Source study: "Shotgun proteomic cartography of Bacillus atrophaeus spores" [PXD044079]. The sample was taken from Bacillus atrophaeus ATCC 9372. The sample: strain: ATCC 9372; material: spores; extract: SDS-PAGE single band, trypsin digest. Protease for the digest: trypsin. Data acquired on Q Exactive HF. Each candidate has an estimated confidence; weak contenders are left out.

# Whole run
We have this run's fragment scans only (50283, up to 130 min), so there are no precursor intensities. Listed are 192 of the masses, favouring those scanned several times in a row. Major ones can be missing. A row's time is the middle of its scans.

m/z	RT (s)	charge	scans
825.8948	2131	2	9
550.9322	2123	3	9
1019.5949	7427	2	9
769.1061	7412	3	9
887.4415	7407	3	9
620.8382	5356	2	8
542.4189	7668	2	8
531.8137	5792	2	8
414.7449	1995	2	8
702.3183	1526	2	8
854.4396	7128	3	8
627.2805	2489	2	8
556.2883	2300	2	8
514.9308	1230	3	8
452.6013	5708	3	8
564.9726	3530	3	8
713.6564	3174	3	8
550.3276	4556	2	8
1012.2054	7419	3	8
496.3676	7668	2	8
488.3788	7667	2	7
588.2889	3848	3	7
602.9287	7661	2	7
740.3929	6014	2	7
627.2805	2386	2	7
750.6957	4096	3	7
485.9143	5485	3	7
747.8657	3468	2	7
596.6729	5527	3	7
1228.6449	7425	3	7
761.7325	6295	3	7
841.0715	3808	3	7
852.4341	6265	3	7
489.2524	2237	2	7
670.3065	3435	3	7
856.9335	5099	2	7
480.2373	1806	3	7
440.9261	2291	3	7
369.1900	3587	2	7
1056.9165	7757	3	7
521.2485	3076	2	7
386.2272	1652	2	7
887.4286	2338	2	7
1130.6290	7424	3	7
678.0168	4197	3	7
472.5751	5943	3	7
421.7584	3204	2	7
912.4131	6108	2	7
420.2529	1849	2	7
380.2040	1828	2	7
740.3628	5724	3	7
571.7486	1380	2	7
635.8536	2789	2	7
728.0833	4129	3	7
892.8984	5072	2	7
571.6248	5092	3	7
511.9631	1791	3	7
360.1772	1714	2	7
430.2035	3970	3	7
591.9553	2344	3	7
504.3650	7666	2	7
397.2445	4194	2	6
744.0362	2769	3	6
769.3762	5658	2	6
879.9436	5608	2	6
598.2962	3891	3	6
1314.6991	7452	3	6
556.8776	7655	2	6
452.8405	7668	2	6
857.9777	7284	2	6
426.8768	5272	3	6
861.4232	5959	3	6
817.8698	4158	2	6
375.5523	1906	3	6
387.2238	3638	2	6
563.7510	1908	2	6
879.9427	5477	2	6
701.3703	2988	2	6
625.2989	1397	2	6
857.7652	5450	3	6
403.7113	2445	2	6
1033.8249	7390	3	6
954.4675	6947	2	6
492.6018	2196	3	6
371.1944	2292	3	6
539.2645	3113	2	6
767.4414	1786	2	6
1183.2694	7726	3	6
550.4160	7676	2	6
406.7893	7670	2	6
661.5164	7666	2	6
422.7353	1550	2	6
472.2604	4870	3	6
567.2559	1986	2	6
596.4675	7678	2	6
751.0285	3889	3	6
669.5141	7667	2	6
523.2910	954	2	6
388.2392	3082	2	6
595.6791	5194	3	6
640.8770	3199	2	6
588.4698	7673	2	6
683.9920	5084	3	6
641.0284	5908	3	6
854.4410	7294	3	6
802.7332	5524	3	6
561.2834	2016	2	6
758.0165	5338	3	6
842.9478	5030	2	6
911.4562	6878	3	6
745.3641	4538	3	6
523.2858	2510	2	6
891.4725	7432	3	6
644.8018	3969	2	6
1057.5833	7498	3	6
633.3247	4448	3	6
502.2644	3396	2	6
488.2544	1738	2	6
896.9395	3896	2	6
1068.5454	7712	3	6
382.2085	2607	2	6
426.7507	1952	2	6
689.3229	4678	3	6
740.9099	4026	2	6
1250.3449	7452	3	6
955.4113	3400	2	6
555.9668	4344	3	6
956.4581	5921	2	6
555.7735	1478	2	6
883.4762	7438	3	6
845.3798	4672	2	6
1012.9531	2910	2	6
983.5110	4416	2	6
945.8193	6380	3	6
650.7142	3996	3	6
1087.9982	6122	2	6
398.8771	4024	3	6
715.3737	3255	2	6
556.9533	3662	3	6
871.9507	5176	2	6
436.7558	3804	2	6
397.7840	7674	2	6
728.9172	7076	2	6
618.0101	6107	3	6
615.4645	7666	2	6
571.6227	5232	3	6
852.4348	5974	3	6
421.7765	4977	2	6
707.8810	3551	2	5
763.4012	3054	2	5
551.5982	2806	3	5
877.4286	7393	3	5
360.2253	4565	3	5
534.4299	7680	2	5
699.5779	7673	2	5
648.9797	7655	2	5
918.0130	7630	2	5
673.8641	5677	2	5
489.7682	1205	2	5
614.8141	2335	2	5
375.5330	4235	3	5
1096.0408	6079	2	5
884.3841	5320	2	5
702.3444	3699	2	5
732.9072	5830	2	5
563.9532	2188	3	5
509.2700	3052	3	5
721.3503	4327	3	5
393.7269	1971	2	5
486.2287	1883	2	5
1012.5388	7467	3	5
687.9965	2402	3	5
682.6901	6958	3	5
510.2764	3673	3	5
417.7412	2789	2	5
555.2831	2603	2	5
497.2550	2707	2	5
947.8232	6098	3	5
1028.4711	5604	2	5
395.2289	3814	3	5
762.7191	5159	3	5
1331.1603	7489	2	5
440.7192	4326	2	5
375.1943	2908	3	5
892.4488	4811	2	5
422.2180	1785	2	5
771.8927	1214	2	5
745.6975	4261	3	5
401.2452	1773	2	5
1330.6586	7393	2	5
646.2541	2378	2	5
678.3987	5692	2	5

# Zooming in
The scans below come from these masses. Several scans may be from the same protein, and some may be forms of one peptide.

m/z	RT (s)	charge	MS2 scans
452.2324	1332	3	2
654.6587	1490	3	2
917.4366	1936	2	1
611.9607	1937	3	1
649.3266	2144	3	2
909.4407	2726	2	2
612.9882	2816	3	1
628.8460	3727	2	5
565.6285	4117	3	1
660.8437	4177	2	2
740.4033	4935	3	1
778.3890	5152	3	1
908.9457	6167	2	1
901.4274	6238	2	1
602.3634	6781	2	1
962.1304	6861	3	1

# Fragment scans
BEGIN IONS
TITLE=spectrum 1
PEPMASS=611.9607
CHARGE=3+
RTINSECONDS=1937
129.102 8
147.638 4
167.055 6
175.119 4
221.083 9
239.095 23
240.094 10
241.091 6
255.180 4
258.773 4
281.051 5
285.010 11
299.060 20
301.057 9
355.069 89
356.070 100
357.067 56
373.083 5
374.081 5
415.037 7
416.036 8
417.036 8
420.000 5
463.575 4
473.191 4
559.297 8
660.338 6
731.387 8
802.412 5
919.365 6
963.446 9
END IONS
Potential peptides:
#1 AYHGNTM[Oxidation]GALAATGQAQR: strong
Source protein: Aminotransferase (BATR1942_02230, A0ABM5LUG0)
Peak annotations:
175.119	y1
559.297	y5
660.338	y6
731.387	y7
802.412	y8
919.365	b9

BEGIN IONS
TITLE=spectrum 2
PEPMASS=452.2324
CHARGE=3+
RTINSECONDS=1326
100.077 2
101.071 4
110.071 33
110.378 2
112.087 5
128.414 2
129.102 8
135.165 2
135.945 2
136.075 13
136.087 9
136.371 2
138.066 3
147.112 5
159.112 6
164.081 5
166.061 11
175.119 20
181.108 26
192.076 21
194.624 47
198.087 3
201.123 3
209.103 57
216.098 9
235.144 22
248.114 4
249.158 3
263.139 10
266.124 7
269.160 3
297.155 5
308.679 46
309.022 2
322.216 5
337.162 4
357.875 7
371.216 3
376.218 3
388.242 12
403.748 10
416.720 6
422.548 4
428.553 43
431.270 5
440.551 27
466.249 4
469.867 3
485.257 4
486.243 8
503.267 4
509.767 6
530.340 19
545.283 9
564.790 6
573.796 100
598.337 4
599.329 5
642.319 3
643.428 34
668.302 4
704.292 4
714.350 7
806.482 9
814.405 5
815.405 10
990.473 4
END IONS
Potential peptides:
#1 AHGASVTDIDGRR: very strong
Source protein: Aminotransferase (BATR1942_02230, A0ABM5LUG0)
Peak annotations:
175.119	y1
388.242	y3
194.624	y3^2
503.267	y4
308.679	y5^2
416.720	y7^2
466.249	y8^2
509.767	y9^2
545.283	y10^2
573.796	y11^2
642.319	y12^2
428.553	y12^3
209.103	b2
266.124	b3
337.162	b4
371.216	y3-NH3
485.257	y4-H2O
486.243	y4-NH3
598.337	y5-H2O
599.329	y5-NH3
714.350	y6-NH3
815.405	y7-NH3
564.790	y11-H2O^2
248.114	b3-H2O
181.108	a2
198.087	int GAS-H2O
201.123	int VT
216.098	int GAS
110.071	H immonium
112.087	R-NH3 immonium

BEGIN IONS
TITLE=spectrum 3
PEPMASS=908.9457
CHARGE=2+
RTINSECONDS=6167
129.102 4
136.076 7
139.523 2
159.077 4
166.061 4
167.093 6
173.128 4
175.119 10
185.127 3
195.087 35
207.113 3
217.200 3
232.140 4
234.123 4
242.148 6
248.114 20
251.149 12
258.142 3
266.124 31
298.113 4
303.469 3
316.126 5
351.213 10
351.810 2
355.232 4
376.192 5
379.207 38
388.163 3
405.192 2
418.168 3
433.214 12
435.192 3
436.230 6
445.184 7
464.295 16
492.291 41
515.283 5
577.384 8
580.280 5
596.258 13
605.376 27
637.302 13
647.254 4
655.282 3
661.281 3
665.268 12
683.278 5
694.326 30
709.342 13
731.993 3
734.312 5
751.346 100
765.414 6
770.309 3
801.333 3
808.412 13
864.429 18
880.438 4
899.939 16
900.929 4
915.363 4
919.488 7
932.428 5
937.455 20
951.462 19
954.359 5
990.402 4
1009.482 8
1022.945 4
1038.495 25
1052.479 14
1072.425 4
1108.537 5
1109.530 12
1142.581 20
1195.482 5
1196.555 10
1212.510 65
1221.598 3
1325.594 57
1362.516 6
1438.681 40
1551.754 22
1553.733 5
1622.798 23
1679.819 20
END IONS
Potential peptides:
#1 HGALLIC[Carbamidomethyl]DEVIC[Carbamidomethyl]GFGR: very strong
Source protein: Aminotransferase (BATR1942_02230, A0ABM5LUG0)
Peak annotations:
175.119	y1
232.140	y2
436.230	y4
596.258	y5
709.342	y6
808.412	y7
937.455	y8
1052.479	y9
1212.510	y10
1325.594	y11
1551.754	y13
1622.798	y14
1679.819	y15
195.087	b2
266.124	b3
379.207	b4
492.291	b5
605.376	b6
880.438	b8
1009.482	b9
1108.537	b10
1438.681	b13
1195.482	y10-NH3
248.114	b3-H2O
167.093	a2
351.213	a4
464.295	a5
577.384	a6
899.939	precursor-H2O^2
185.127	int AL
242.148	int GAL
355.232	int GALL

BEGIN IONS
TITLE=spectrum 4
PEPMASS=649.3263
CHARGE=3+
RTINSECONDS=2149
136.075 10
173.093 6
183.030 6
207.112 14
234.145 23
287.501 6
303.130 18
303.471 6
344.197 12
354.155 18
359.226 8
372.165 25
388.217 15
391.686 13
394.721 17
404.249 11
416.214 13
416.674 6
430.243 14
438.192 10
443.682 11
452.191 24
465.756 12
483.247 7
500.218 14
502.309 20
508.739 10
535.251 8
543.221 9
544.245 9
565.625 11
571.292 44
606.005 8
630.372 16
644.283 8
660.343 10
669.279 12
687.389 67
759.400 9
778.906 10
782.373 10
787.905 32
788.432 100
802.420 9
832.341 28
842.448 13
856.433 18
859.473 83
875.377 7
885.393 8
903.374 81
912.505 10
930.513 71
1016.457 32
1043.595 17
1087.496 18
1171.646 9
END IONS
Potential peptides:
#1 AYHGNTMGALAATGQAQRK: very strong
Source protein: Aminotransferase (BATR1942_02230, A0ABM5LUG0)
Peak annotations:
502.309	y4
630.372	y5
687.389	y6
344.197	y6^2
788.432	y7
394.721	y7^2
859.473	y8
430.243	y8^2
930.513	y9
465.756	y9^2
1043.595	y10
1171.646	y12
759.400	y15^2
787.905	y16^2
856.433	y17^2
571.292	y17^3
372.165	b3
543.221	b5
644.283	b6
832.341	b8
416.674	b8^2
903.374	b9
452.191	b9^2
1016.457	b10
508.739	b10^2
1087.496	b11
544.245	b11^2
842.448	y8-NH3
912.505	y9-H2O
778.906	y16-H2O^2
354.155	b3-H2O
443.682	b9-NH3^2
500.218	b10-NH3^2
535.251	b11-H2O^2
207.112	a2
875.377	a9
173.093	int AT
136.075	Y immonium

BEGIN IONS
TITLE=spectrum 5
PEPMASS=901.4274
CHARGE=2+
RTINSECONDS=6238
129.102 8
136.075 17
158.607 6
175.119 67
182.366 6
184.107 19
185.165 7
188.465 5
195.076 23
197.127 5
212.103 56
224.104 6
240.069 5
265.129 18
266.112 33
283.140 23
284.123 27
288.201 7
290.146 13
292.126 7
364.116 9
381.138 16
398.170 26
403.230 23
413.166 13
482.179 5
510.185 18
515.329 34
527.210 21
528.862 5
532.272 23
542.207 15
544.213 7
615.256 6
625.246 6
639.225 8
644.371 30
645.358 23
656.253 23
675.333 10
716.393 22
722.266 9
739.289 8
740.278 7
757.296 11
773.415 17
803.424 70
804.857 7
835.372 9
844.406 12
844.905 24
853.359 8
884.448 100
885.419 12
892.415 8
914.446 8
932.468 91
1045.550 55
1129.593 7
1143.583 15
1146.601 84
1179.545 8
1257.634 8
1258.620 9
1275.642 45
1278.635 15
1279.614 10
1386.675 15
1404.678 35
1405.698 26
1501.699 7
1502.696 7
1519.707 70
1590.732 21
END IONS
Potential peptides:
#1 NPADEETLESALEIDR: very strong
Source protein: Aminotransferase (BATR1942_02230, A0ABM5LUG0)
Peak annotations:
175.119	y1
290.146	y2
403.230	y3
532.272	y4
645.358	y5
716.393	y6
803.424	y7
932.468	y8
1045.550	y9
1146.601	y10
1275.642	y11
1404.678	y12
1519.707	y13
844.406	y15^2
212.103	b2
283.140	b3
398.170	b4
527.210	b5
656.253	b6
757.296	b7
1257.634	y11-H2O
1258.620	y11-NH3
1386.675	y12-H2O
1501.699	y13-H2O
1502.696	y13-NH3
195.076	b2-NH3
265.129	b3-H2O
266.112	b3-NH3
381.138	b4-NH3
510.185	b5-NH3
639.225	b6-NH3
739.289	b7-H2O
740.278	b7-NH3
853.359	b8-NH3
184.107	a2
892.415	precursor-H2O^2
284.123	int PAD
413.166	int PADE
542.207	int PADEE

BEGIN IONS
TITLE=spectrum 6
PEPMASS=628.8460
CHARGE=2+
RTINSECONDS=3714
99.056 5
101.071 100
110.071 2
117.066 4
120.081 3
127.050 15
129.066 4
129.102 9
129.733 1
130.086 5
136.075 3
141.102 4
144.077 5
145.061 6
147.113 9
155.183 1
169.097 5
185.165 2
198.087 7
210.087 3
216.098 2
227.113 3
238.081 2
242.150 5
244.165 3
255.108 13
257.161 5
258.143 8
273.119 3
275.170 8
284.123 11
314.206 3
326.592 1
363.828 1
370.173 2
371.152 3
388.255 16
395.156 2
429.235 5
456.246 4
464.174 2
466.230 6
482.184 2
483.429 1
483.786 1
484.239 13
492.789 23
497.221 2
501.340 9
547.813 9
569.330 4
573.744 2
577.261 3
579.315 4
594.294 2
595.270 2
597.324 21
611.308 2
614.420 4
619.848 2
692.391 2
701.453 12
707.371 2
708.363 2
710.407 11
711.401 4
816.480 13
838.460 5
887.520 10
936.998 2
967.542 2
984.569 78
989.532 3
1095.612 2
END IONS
Potential peptides:
#1 GSQPADSLIIQK: very strong
Source protein: Aminotransferase (BATR1942_02230, A0ABM5LUG0)
Peak annotations:
147.113	y1
275.170	y2
388.255	y3
501.340	y4
614.420	y5
701.453	y6
816.480	y7
887.520	y8
984.569	y9
492.789	y9^2
145.061	b2
273.119	b3
370.173	b4
129.102	y1-H2O
130.086	y1-NH3
257.161	y2-H2O
258.143	y2-NH3
967.542	y9-NH3
483.786	y9-H2O^2
1095.612	y10-NH3
547.813	y10-H2O^2
127.050	b2-H2O
255.108	b3-H2O
117.066	a2
619.848	precursor-H2O^2
141.102	int PA-CO
169.097	int PA
198.087	int SQ-H2O
216.098	int SQ
242.150	int IQ
284.123	int PAD
314.206	int SLI
429.235	int DSLI
484.239	int PADSL
597.324	int PADSLI
101.071	Q immonium

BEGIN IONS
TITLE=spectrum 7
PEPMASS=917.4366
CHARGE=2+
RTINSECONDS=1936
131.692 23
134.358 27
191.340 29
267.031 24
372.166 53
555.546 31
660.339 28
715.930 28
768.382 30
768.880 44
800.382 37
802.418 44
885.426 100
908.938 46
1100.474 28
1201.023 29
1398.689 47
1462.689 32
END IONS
Potential peptides:
#1 AYHGNTM[Oxidation]GALAATGQAQR: weak
Source protein: Aminotransferase (BATR1942_02230, A0ABM5LUG0), if the peptide is right
Peak annotations:
660.339	y6
802.418	y8
1462.689	y15
800.382	y16^2
372.166	b3
768.382	y16-CH4SO^2
768.880	y16-CH4SO^2 iso1

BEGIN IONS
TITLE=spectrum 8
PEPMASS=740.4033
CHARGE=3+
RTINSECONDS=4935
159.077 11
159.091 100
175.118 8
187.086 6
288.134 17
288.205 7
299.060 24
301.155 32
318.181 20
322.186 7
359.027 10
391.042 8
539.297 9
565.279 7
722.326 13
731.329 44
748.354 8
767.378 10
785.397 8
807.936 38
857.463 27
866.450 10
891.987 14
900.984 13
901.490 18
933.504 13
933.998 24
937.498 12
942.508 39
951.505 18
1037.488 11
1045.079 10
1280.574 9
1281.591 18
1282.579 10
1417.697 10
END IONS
Potential peptides:
#1 AVKPAHQSNRLPVSEVSTWL: strong
Source protein: Oxidoreductase (BATR1942_08465, A0ABN3ZAU4)
Peak annotations:
318.181	y2
933.504	b9
807.936	b15^2
857.463	b16^2
900.984	b17^2
951.505	b18^2
891.987	b17-H2O^2
942.508	b18-H2O^2
288.134	int TW
159.091	W immonium
901.490	b17^2 iso1

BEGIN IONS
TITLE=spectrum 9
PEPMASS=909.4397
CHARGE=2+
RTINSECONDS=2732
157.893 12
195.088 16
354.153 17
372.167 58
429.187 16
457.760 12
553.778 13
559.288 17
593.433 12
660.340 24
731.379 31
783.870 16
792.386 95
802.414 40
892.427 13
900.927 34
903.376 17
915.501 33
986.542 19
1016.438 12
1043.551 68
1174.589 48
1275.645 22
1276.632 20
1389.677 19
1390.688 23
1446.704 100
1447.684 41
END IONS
Compared with scan 1, the neutral mass is about 16.00 Da lighter. Shared peaks include scan 1's y5, y6, y7 and y8. Shifted by that mass: that scan's b9 to 903.376.
Potential peptides:
#1 AYHGNTMGALAATGQAQR: very strong
Source protein: Aminotransferase (BATR1942_02230, A0ABM5LUG0)
Peak annotations:
559.288	y5
660.340	y6
731.379	y7
802.414	y8
915.501	y9
986.542	y10
1043.551	y11
1174.589	y12
1275.645	y13
1389.677	y14
1446.704	y15
792.386	y16^2
372.167	b3
429.187	b4
903.376	b9
783.870	y16-NH3^2
354.153	b3-H2O
900.927	precursor-NH3^2
195.088	int HG
1390.688	y14 iso1

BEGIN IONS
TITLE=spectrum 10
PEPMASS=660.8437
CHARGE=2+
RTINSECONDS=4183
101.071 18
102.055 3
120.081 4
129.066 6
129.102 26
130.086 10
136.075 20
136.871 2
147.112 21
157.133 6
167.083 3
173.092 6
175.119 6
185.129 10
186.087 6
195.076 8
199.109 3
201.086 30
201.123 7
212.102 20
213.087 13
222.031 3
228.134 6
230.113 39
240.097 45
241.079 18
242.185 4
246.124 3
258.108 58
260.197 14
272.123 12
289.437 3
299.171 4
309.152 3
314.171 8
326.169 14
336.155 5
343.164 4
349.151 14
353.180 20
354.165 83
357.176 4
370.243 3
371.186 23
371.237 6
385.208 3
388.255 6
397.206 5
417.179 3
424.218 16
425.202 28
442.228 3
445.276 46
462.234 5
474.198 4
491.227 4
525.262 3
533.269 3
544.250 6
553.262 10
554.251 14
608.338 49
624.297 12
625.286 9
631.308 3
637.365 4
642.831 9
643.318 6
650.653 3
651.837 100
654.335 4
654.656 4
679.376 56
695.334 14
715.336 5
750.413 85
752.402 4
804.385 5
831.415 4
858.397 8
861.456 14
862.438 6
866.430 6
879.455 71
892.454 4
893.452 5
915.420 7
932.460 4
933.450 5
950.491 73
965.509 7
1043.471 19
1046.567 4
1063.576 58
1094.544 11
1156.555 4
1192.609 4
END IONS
Potential peptides:
#1 QELAEAAYGQLK: very strong
Source protein: Aminotransferase (BATR1942_02230, A0ABM5LUG0)
Peak annotations:
147.112	y1
260.197	y2
388.255	y3
445.276	y4
608.338	y5
679.376	y6
750.413	y7
879.455	y8
950.491	y9
1063.576	y10
1192.609	y11
258.108	b2
442.228	b4
129.102	y1-H2O
130.086	y1-NH3
242.185	y2-H2O
370.243	y3-H2O
240.097	b2-H2O
241.079	b2-NH3
353.180	b3-H2O
354.165	b3-NH3
424.218	b4-H2O
425.202	b4-NH3
553.262	b5-H2O
624.297	b6-H2O
625.286	b6-NH3
695.334	b7-H2O
858.397	b8-H2O
915.420	b9-H2O
1043.471	b10-H2O
1156.555	b11-H2O
101.071	a1
230.113	a2
651.837	precursor-H2O^2
157.133	int LA-CO
173.092	int AE-CO
185.129	int LA
186.087	int GQ
201.086	int AE
272.123	int AEA
299.171	int GQL
314.171	int ELA
349.151	int YGQ
385.208	int LAEA
462.234	int YGQL
102.055	E immonium
136.075	Y immonium

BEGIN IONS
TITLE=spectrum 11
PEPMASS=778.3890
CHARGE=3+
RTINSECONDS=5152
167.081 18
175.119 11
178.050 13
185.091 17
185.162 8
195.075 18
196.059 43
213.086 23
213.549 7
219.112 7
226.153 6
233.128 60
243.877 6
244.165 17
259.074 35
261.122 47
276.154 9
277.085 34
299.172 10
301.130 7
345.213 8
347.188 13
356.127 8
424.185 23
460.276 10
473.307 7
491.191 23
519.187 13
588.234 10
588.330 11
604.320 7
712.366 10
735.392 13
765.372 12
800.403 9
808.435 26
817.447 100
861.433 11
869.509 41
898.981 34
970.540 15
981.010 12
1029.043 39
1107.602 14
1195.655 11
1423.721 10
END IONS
Potential peptides:
#1 EM[Oxidation]PYYPLTQSHTPAIQLAEK: very strong
Source protein: Aminotransferase (BATR1942_02230, A0ABM5LUG0)
Peak annotations:
276.154	y2
347.188	y3
460.276	y4
588.330	y5
869.509	y8
970.540	y9
1107.602	y10
817.447	y15^2
898.981	y16^2
1029.043	y18^2
277.085	b2
808.435	y15-H2O^2
213.086	b2-CH4SO
259.074	b2-H2O
356.127	b3-H2O
519.187	b4-H2O
233.128	int PY-CO
261.122	int PY
424.185	int PYY

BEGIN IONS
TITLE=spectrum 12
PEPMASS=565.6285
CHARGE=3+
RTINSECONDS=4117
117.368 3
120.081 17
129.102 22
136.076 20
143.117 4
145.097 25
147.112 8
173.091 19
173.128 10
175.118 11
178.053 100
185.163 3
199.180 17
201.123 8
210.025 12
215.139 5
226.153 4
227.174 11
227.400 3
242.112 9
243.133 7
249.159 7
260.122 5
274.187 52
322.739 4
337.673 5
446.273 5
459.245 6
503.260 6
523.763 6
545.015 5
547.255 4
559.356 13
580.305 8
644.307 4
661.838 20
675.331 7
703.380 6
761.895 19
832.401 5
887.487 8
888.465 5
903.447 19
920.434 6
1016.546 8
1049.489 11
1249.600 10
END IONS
Potential peptides:
#1 TASLYIEGVSERDVR: very strong
Source protein: DNA-directed RNA polymerase subunit epsilon (rpoY, A0ABN3Z7T3)
Peak annotations:
175.118	y1
274.187	y2
459.245	y8^2
523.763	y9^2
580.305	y10^2
661.838	y11^2
761.895	y13^2
173.091	b2
260.122	b3
242.112	b3-H2O
145.097	a2
136.076	Y immonium

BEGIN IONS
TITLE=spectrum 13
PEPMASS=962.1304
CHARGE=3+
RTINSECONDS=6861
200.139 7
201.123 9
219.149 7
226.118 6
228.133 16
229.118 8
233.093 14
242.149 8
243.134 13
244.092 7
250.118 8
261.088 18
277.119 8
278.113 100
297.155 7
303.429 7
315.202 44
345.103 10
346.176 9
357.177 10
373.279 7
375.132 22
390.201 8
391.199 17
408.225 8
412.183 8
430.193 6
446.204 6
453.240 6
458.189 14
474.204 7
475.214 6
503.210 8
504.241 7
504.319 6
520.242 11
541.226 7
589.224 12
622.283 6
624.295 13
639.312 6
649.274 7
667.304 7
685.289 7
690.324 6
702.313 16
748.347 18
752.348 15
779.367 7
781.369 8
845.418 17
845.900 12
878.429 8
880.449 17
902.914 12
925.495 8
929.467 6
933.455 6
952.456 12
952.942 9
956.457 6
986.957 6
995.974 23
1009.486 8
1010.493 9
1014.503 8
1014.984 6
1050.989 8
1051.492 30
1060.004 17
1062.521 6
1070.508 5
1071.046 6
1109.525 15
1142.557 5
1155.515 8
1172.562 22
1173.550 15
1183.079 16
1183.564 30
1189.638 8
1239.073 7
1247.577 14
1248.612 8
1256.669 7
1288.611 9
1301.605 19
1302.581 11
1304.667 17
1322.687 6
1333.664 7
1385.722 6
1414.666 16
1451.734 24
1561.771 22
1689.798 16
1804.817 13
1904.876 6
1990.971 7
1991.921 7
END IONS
Potential peptides:
#1 YNIEFVQSVDGAFLEYEKQSENFK: very strong
Source protein: DNA-directed RNA polymerase subunit epsilon (rpoY, A0ABN3Z7T3)
Peak annotations:
408.225	y3
624.295	y5
752.348	y6
880.449	y7
1009.486	y8
1172.562	y9
1301.605	y10
1414.666	y11
1561.771	y12
781.369	y12^2
1689.798	y14
845.418	y14^2
1804.817	y15
902.914	y15^2
952.456	y16^2
1990.971	y17
995.974	y17^2
1060.004	y18^2
1109.525	y19^2
1183.079	y20^2
1247.577	y21^2
278.113	b2
391.199	b3
520.242	b4
667.304	b5
1239.073	b21^2
1155.515	y9-NH3
986.957	y17-H2O^2
1050.989	y18-H2O^2
1051.492	y18-NH3^2
261.088	b2-NH3
503.210	b4-NH3
1062.521	b9-H2O
250.118	a2
639.312	a5
956.457	precursor-NH3^3
200.139	int NI-CO
228.133	int NI
243.134	int IE
244.092	int EN
277.119	int EF
357.177	int NIE
390.201	int IEF
430.193	int QSVD
504.241	int NIEF
1010.493	y8 iso1

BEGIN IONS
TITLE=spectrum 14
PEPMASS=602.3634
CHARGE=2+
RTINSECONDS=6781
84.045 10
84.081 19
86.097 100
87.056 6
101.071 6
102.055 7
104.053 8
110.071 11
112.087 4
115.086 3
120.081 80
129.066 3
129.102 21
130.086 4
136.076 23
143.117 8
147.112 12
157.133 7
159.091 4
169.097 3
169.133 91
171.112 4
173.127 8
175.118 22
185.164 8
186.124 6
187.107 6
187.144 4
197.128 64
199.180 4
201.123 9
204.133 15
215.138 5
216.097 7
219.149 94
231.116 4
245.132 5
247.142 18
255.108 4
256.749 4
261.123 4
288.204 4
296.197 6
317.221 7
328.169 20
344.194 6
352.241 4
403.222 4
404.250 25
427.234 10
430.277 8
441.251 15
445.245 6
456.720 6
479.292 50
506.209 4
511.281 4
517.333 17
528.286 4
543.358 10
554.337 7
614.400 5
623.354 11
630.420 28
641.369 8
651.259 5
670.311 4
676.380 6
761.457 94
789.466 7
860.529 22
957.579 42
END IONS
Potential peptides:
#1 FVPVMLISIGK: very strong
Source protein: Oxidoreductase (BATR1942_08465, A0ABN3ZAU4)
Peak annotations:
147.112	y1
204.133	y2
317.221	y3
404.250	y4
517.333	y5
630.420	y6
761.457	y7
860.529	y8
957.579	y9
479.292	y9^2
247.142	b2
344.194	b3
129.102	y1-H2O
130.086	y1-NH3
186.124	y2-H2O
187.107	y2-NH3
219.149	a2
143.117	int IG-CO
169.133	int VP-CO
171.112	int IG
173.127	int IS-CO
197.128	int VP
201.123	int IS
231.116	int VM
245.132	int ML
296.197	int VPV
328.169	int PVM
427.234	int VPVM
441.251	int PVML
445.245	int MLIS
554.337	int PVMLI
641.369	int PVMLIS
84.081	K-NH3 immonium
86.097	L/I immonium
104.053	M immonium
120.081	F immonium

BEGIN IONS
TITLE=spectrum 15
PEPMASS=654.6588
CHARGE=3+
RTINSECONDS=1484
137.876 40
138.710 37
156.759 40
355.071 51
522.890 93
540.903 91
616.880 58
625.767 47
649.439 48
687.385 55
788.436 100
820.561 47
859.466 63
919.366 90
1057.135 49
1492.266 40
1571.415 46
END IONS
Compared with scan 4, this peptide measures about 16.00 Da heavier. The peaks in common include scan 4's y6, y7 and y8. Shifted by that mass: that scan's b9 to 919.366.
Potential peptides:
#1 AYHGNTM[Oxidation]GALAATGQAQRK: weak
Source protein: Aminotransferase (BATR1942_02230, A0ABM5LUG0), if the peptide is right
Peak annotations:
687.385	y6
788.436	y7
859.466	y8
919.366	b9

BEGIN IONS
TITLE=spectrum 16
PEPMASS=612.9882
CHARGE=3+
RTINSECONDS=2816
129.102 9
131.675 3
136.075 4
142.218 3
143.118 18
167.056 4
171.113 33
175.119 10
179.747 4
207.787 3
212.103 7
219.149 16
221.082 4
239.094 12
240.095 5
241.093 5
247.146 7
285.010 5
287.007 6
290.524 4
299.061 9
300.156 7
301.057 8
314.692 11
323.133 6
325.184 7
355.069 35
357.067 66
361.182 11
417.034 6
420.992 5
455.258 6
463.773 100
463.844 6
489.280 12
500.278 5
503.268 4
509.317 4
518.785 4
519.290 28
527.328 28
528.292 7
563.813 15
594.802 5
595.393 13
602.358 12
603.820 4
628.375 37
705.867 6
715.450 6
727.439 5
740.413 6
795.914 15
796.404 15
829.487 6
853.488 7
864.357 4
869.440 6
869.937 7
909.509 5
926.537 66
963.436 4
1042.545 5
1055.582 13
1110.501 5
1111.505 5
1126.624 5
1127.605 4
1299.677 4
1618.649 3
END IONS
Potential peptides:
#1 VFYQEKADEVPVREK: strong
Source protein: DNA-directed RNA polymerase subunit epsilon (rpoY, A0ABN3Z7T3)
Peak annotations:
628.375	y5
314.692	y5^2
727.439	y6
1042.545	y9
1299.677	y11
795.914	y13^2
869.440	y14^2
247.146	b2
1110.501	b9
129.102	y1-H2O
705.867	y12-NH3^2
219.149	a2
136.075	Y immonium
869.937	y14^2 iso1
1111.505	b9 iso1
Probably mixed in: VAEPNLLKGER/2 at m/z 613.35, with b2 171.113, y1 175.119, b3 300.156, y3 361.182, y5 602.358, y7 829.487, y8 926.537, y9 1055.582, y10 1126.624

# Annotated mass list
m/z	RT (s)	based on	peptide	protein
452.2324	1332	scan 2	AHGASVTDIDGRR	Aminotransferase (A0ABM5LUG0)
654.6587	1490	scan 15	AYHGNTM[Oxidation]GALAATGQAQRK (uncertain)	Aminotransferase (A0ABM5LUG0), if the peptide is right
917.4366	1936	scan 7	AYHGNTM[Oxidation]GALAATGQAQR (uncertain)	Aminotransferase (A0ABM5LUG0), if the peptide is right
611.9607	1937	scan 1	AYHGNTM[Oxidation]GALAATGQAQR	Aminotransferase (A0ABM5LUG0)
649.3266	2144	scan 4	AYHGNTMGALAATGQAQRK	Aminotransferase (A0ABM5LUG0)
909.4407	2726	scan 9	AYHGNTMGALAATGQAQR	Aminotransferase (A0ABM5LUG0)
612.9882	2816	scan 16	VFYQEKADEVPVREK	rpoY
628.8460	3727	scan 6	GSQPADSLIIQK	Aminotransferase (A0ABM5LUG0)
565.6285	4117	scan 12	TASLYIEGVSERDVR	rpoY
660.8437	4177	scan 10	QELAEAAYGQLK	Aminotransferase (A0ABM5LUG0)
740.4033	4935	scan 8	AVKPAHQSNRLPVSEVSTWL	Oxidoreductase (A0ABN3ZAU4)
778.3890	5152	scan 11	EM[Oxidation]PYYPLTQSHTPAIQLAEK	Aminotransferase (A0ABM5LUG0)
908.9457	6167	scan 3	HGALLIC[Carbamidomethyl]DEVIC[Carbamidomethyl]GFGR	Aminotransferase (A0ABM5LUG0)
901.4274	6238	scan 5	NPADEETLESALEIDR	Aminotransferase (A0ABM5LUG0)
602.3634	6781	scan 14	FVPVMLISIGK	Oxidoreductase (A0ABN3ZAU4)
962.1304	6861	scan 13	YNIEFVQSVDGAFLEYEKQSENFK	rpoY

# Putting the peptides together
- Scans 1, 2, 3, 4, 5, 6, 9, 10 and 11: 8 peptides of Aminotransferase (BATR1942_02230, A0ABM5LUG0). These scans cover residues 22-46, 64-95, 144-162, 183-198 and 240-255 of its 443 residues. Scans 7 and 15 may belong here too.
- Scans 8 and 14: 2 peptides of Oxidoreductase (BATR1942_08465, A0ABN3ZAU4). These scans cover residues 172-202 of its 202 residues.
- Scans 12, 13 and 16: 3 peptides of DNA-directed RNA polymerase subunit epsilon (rpoY, A0ABN3Z7T3). These scans cover residues 5-34 and 42-65 of its 69 residues.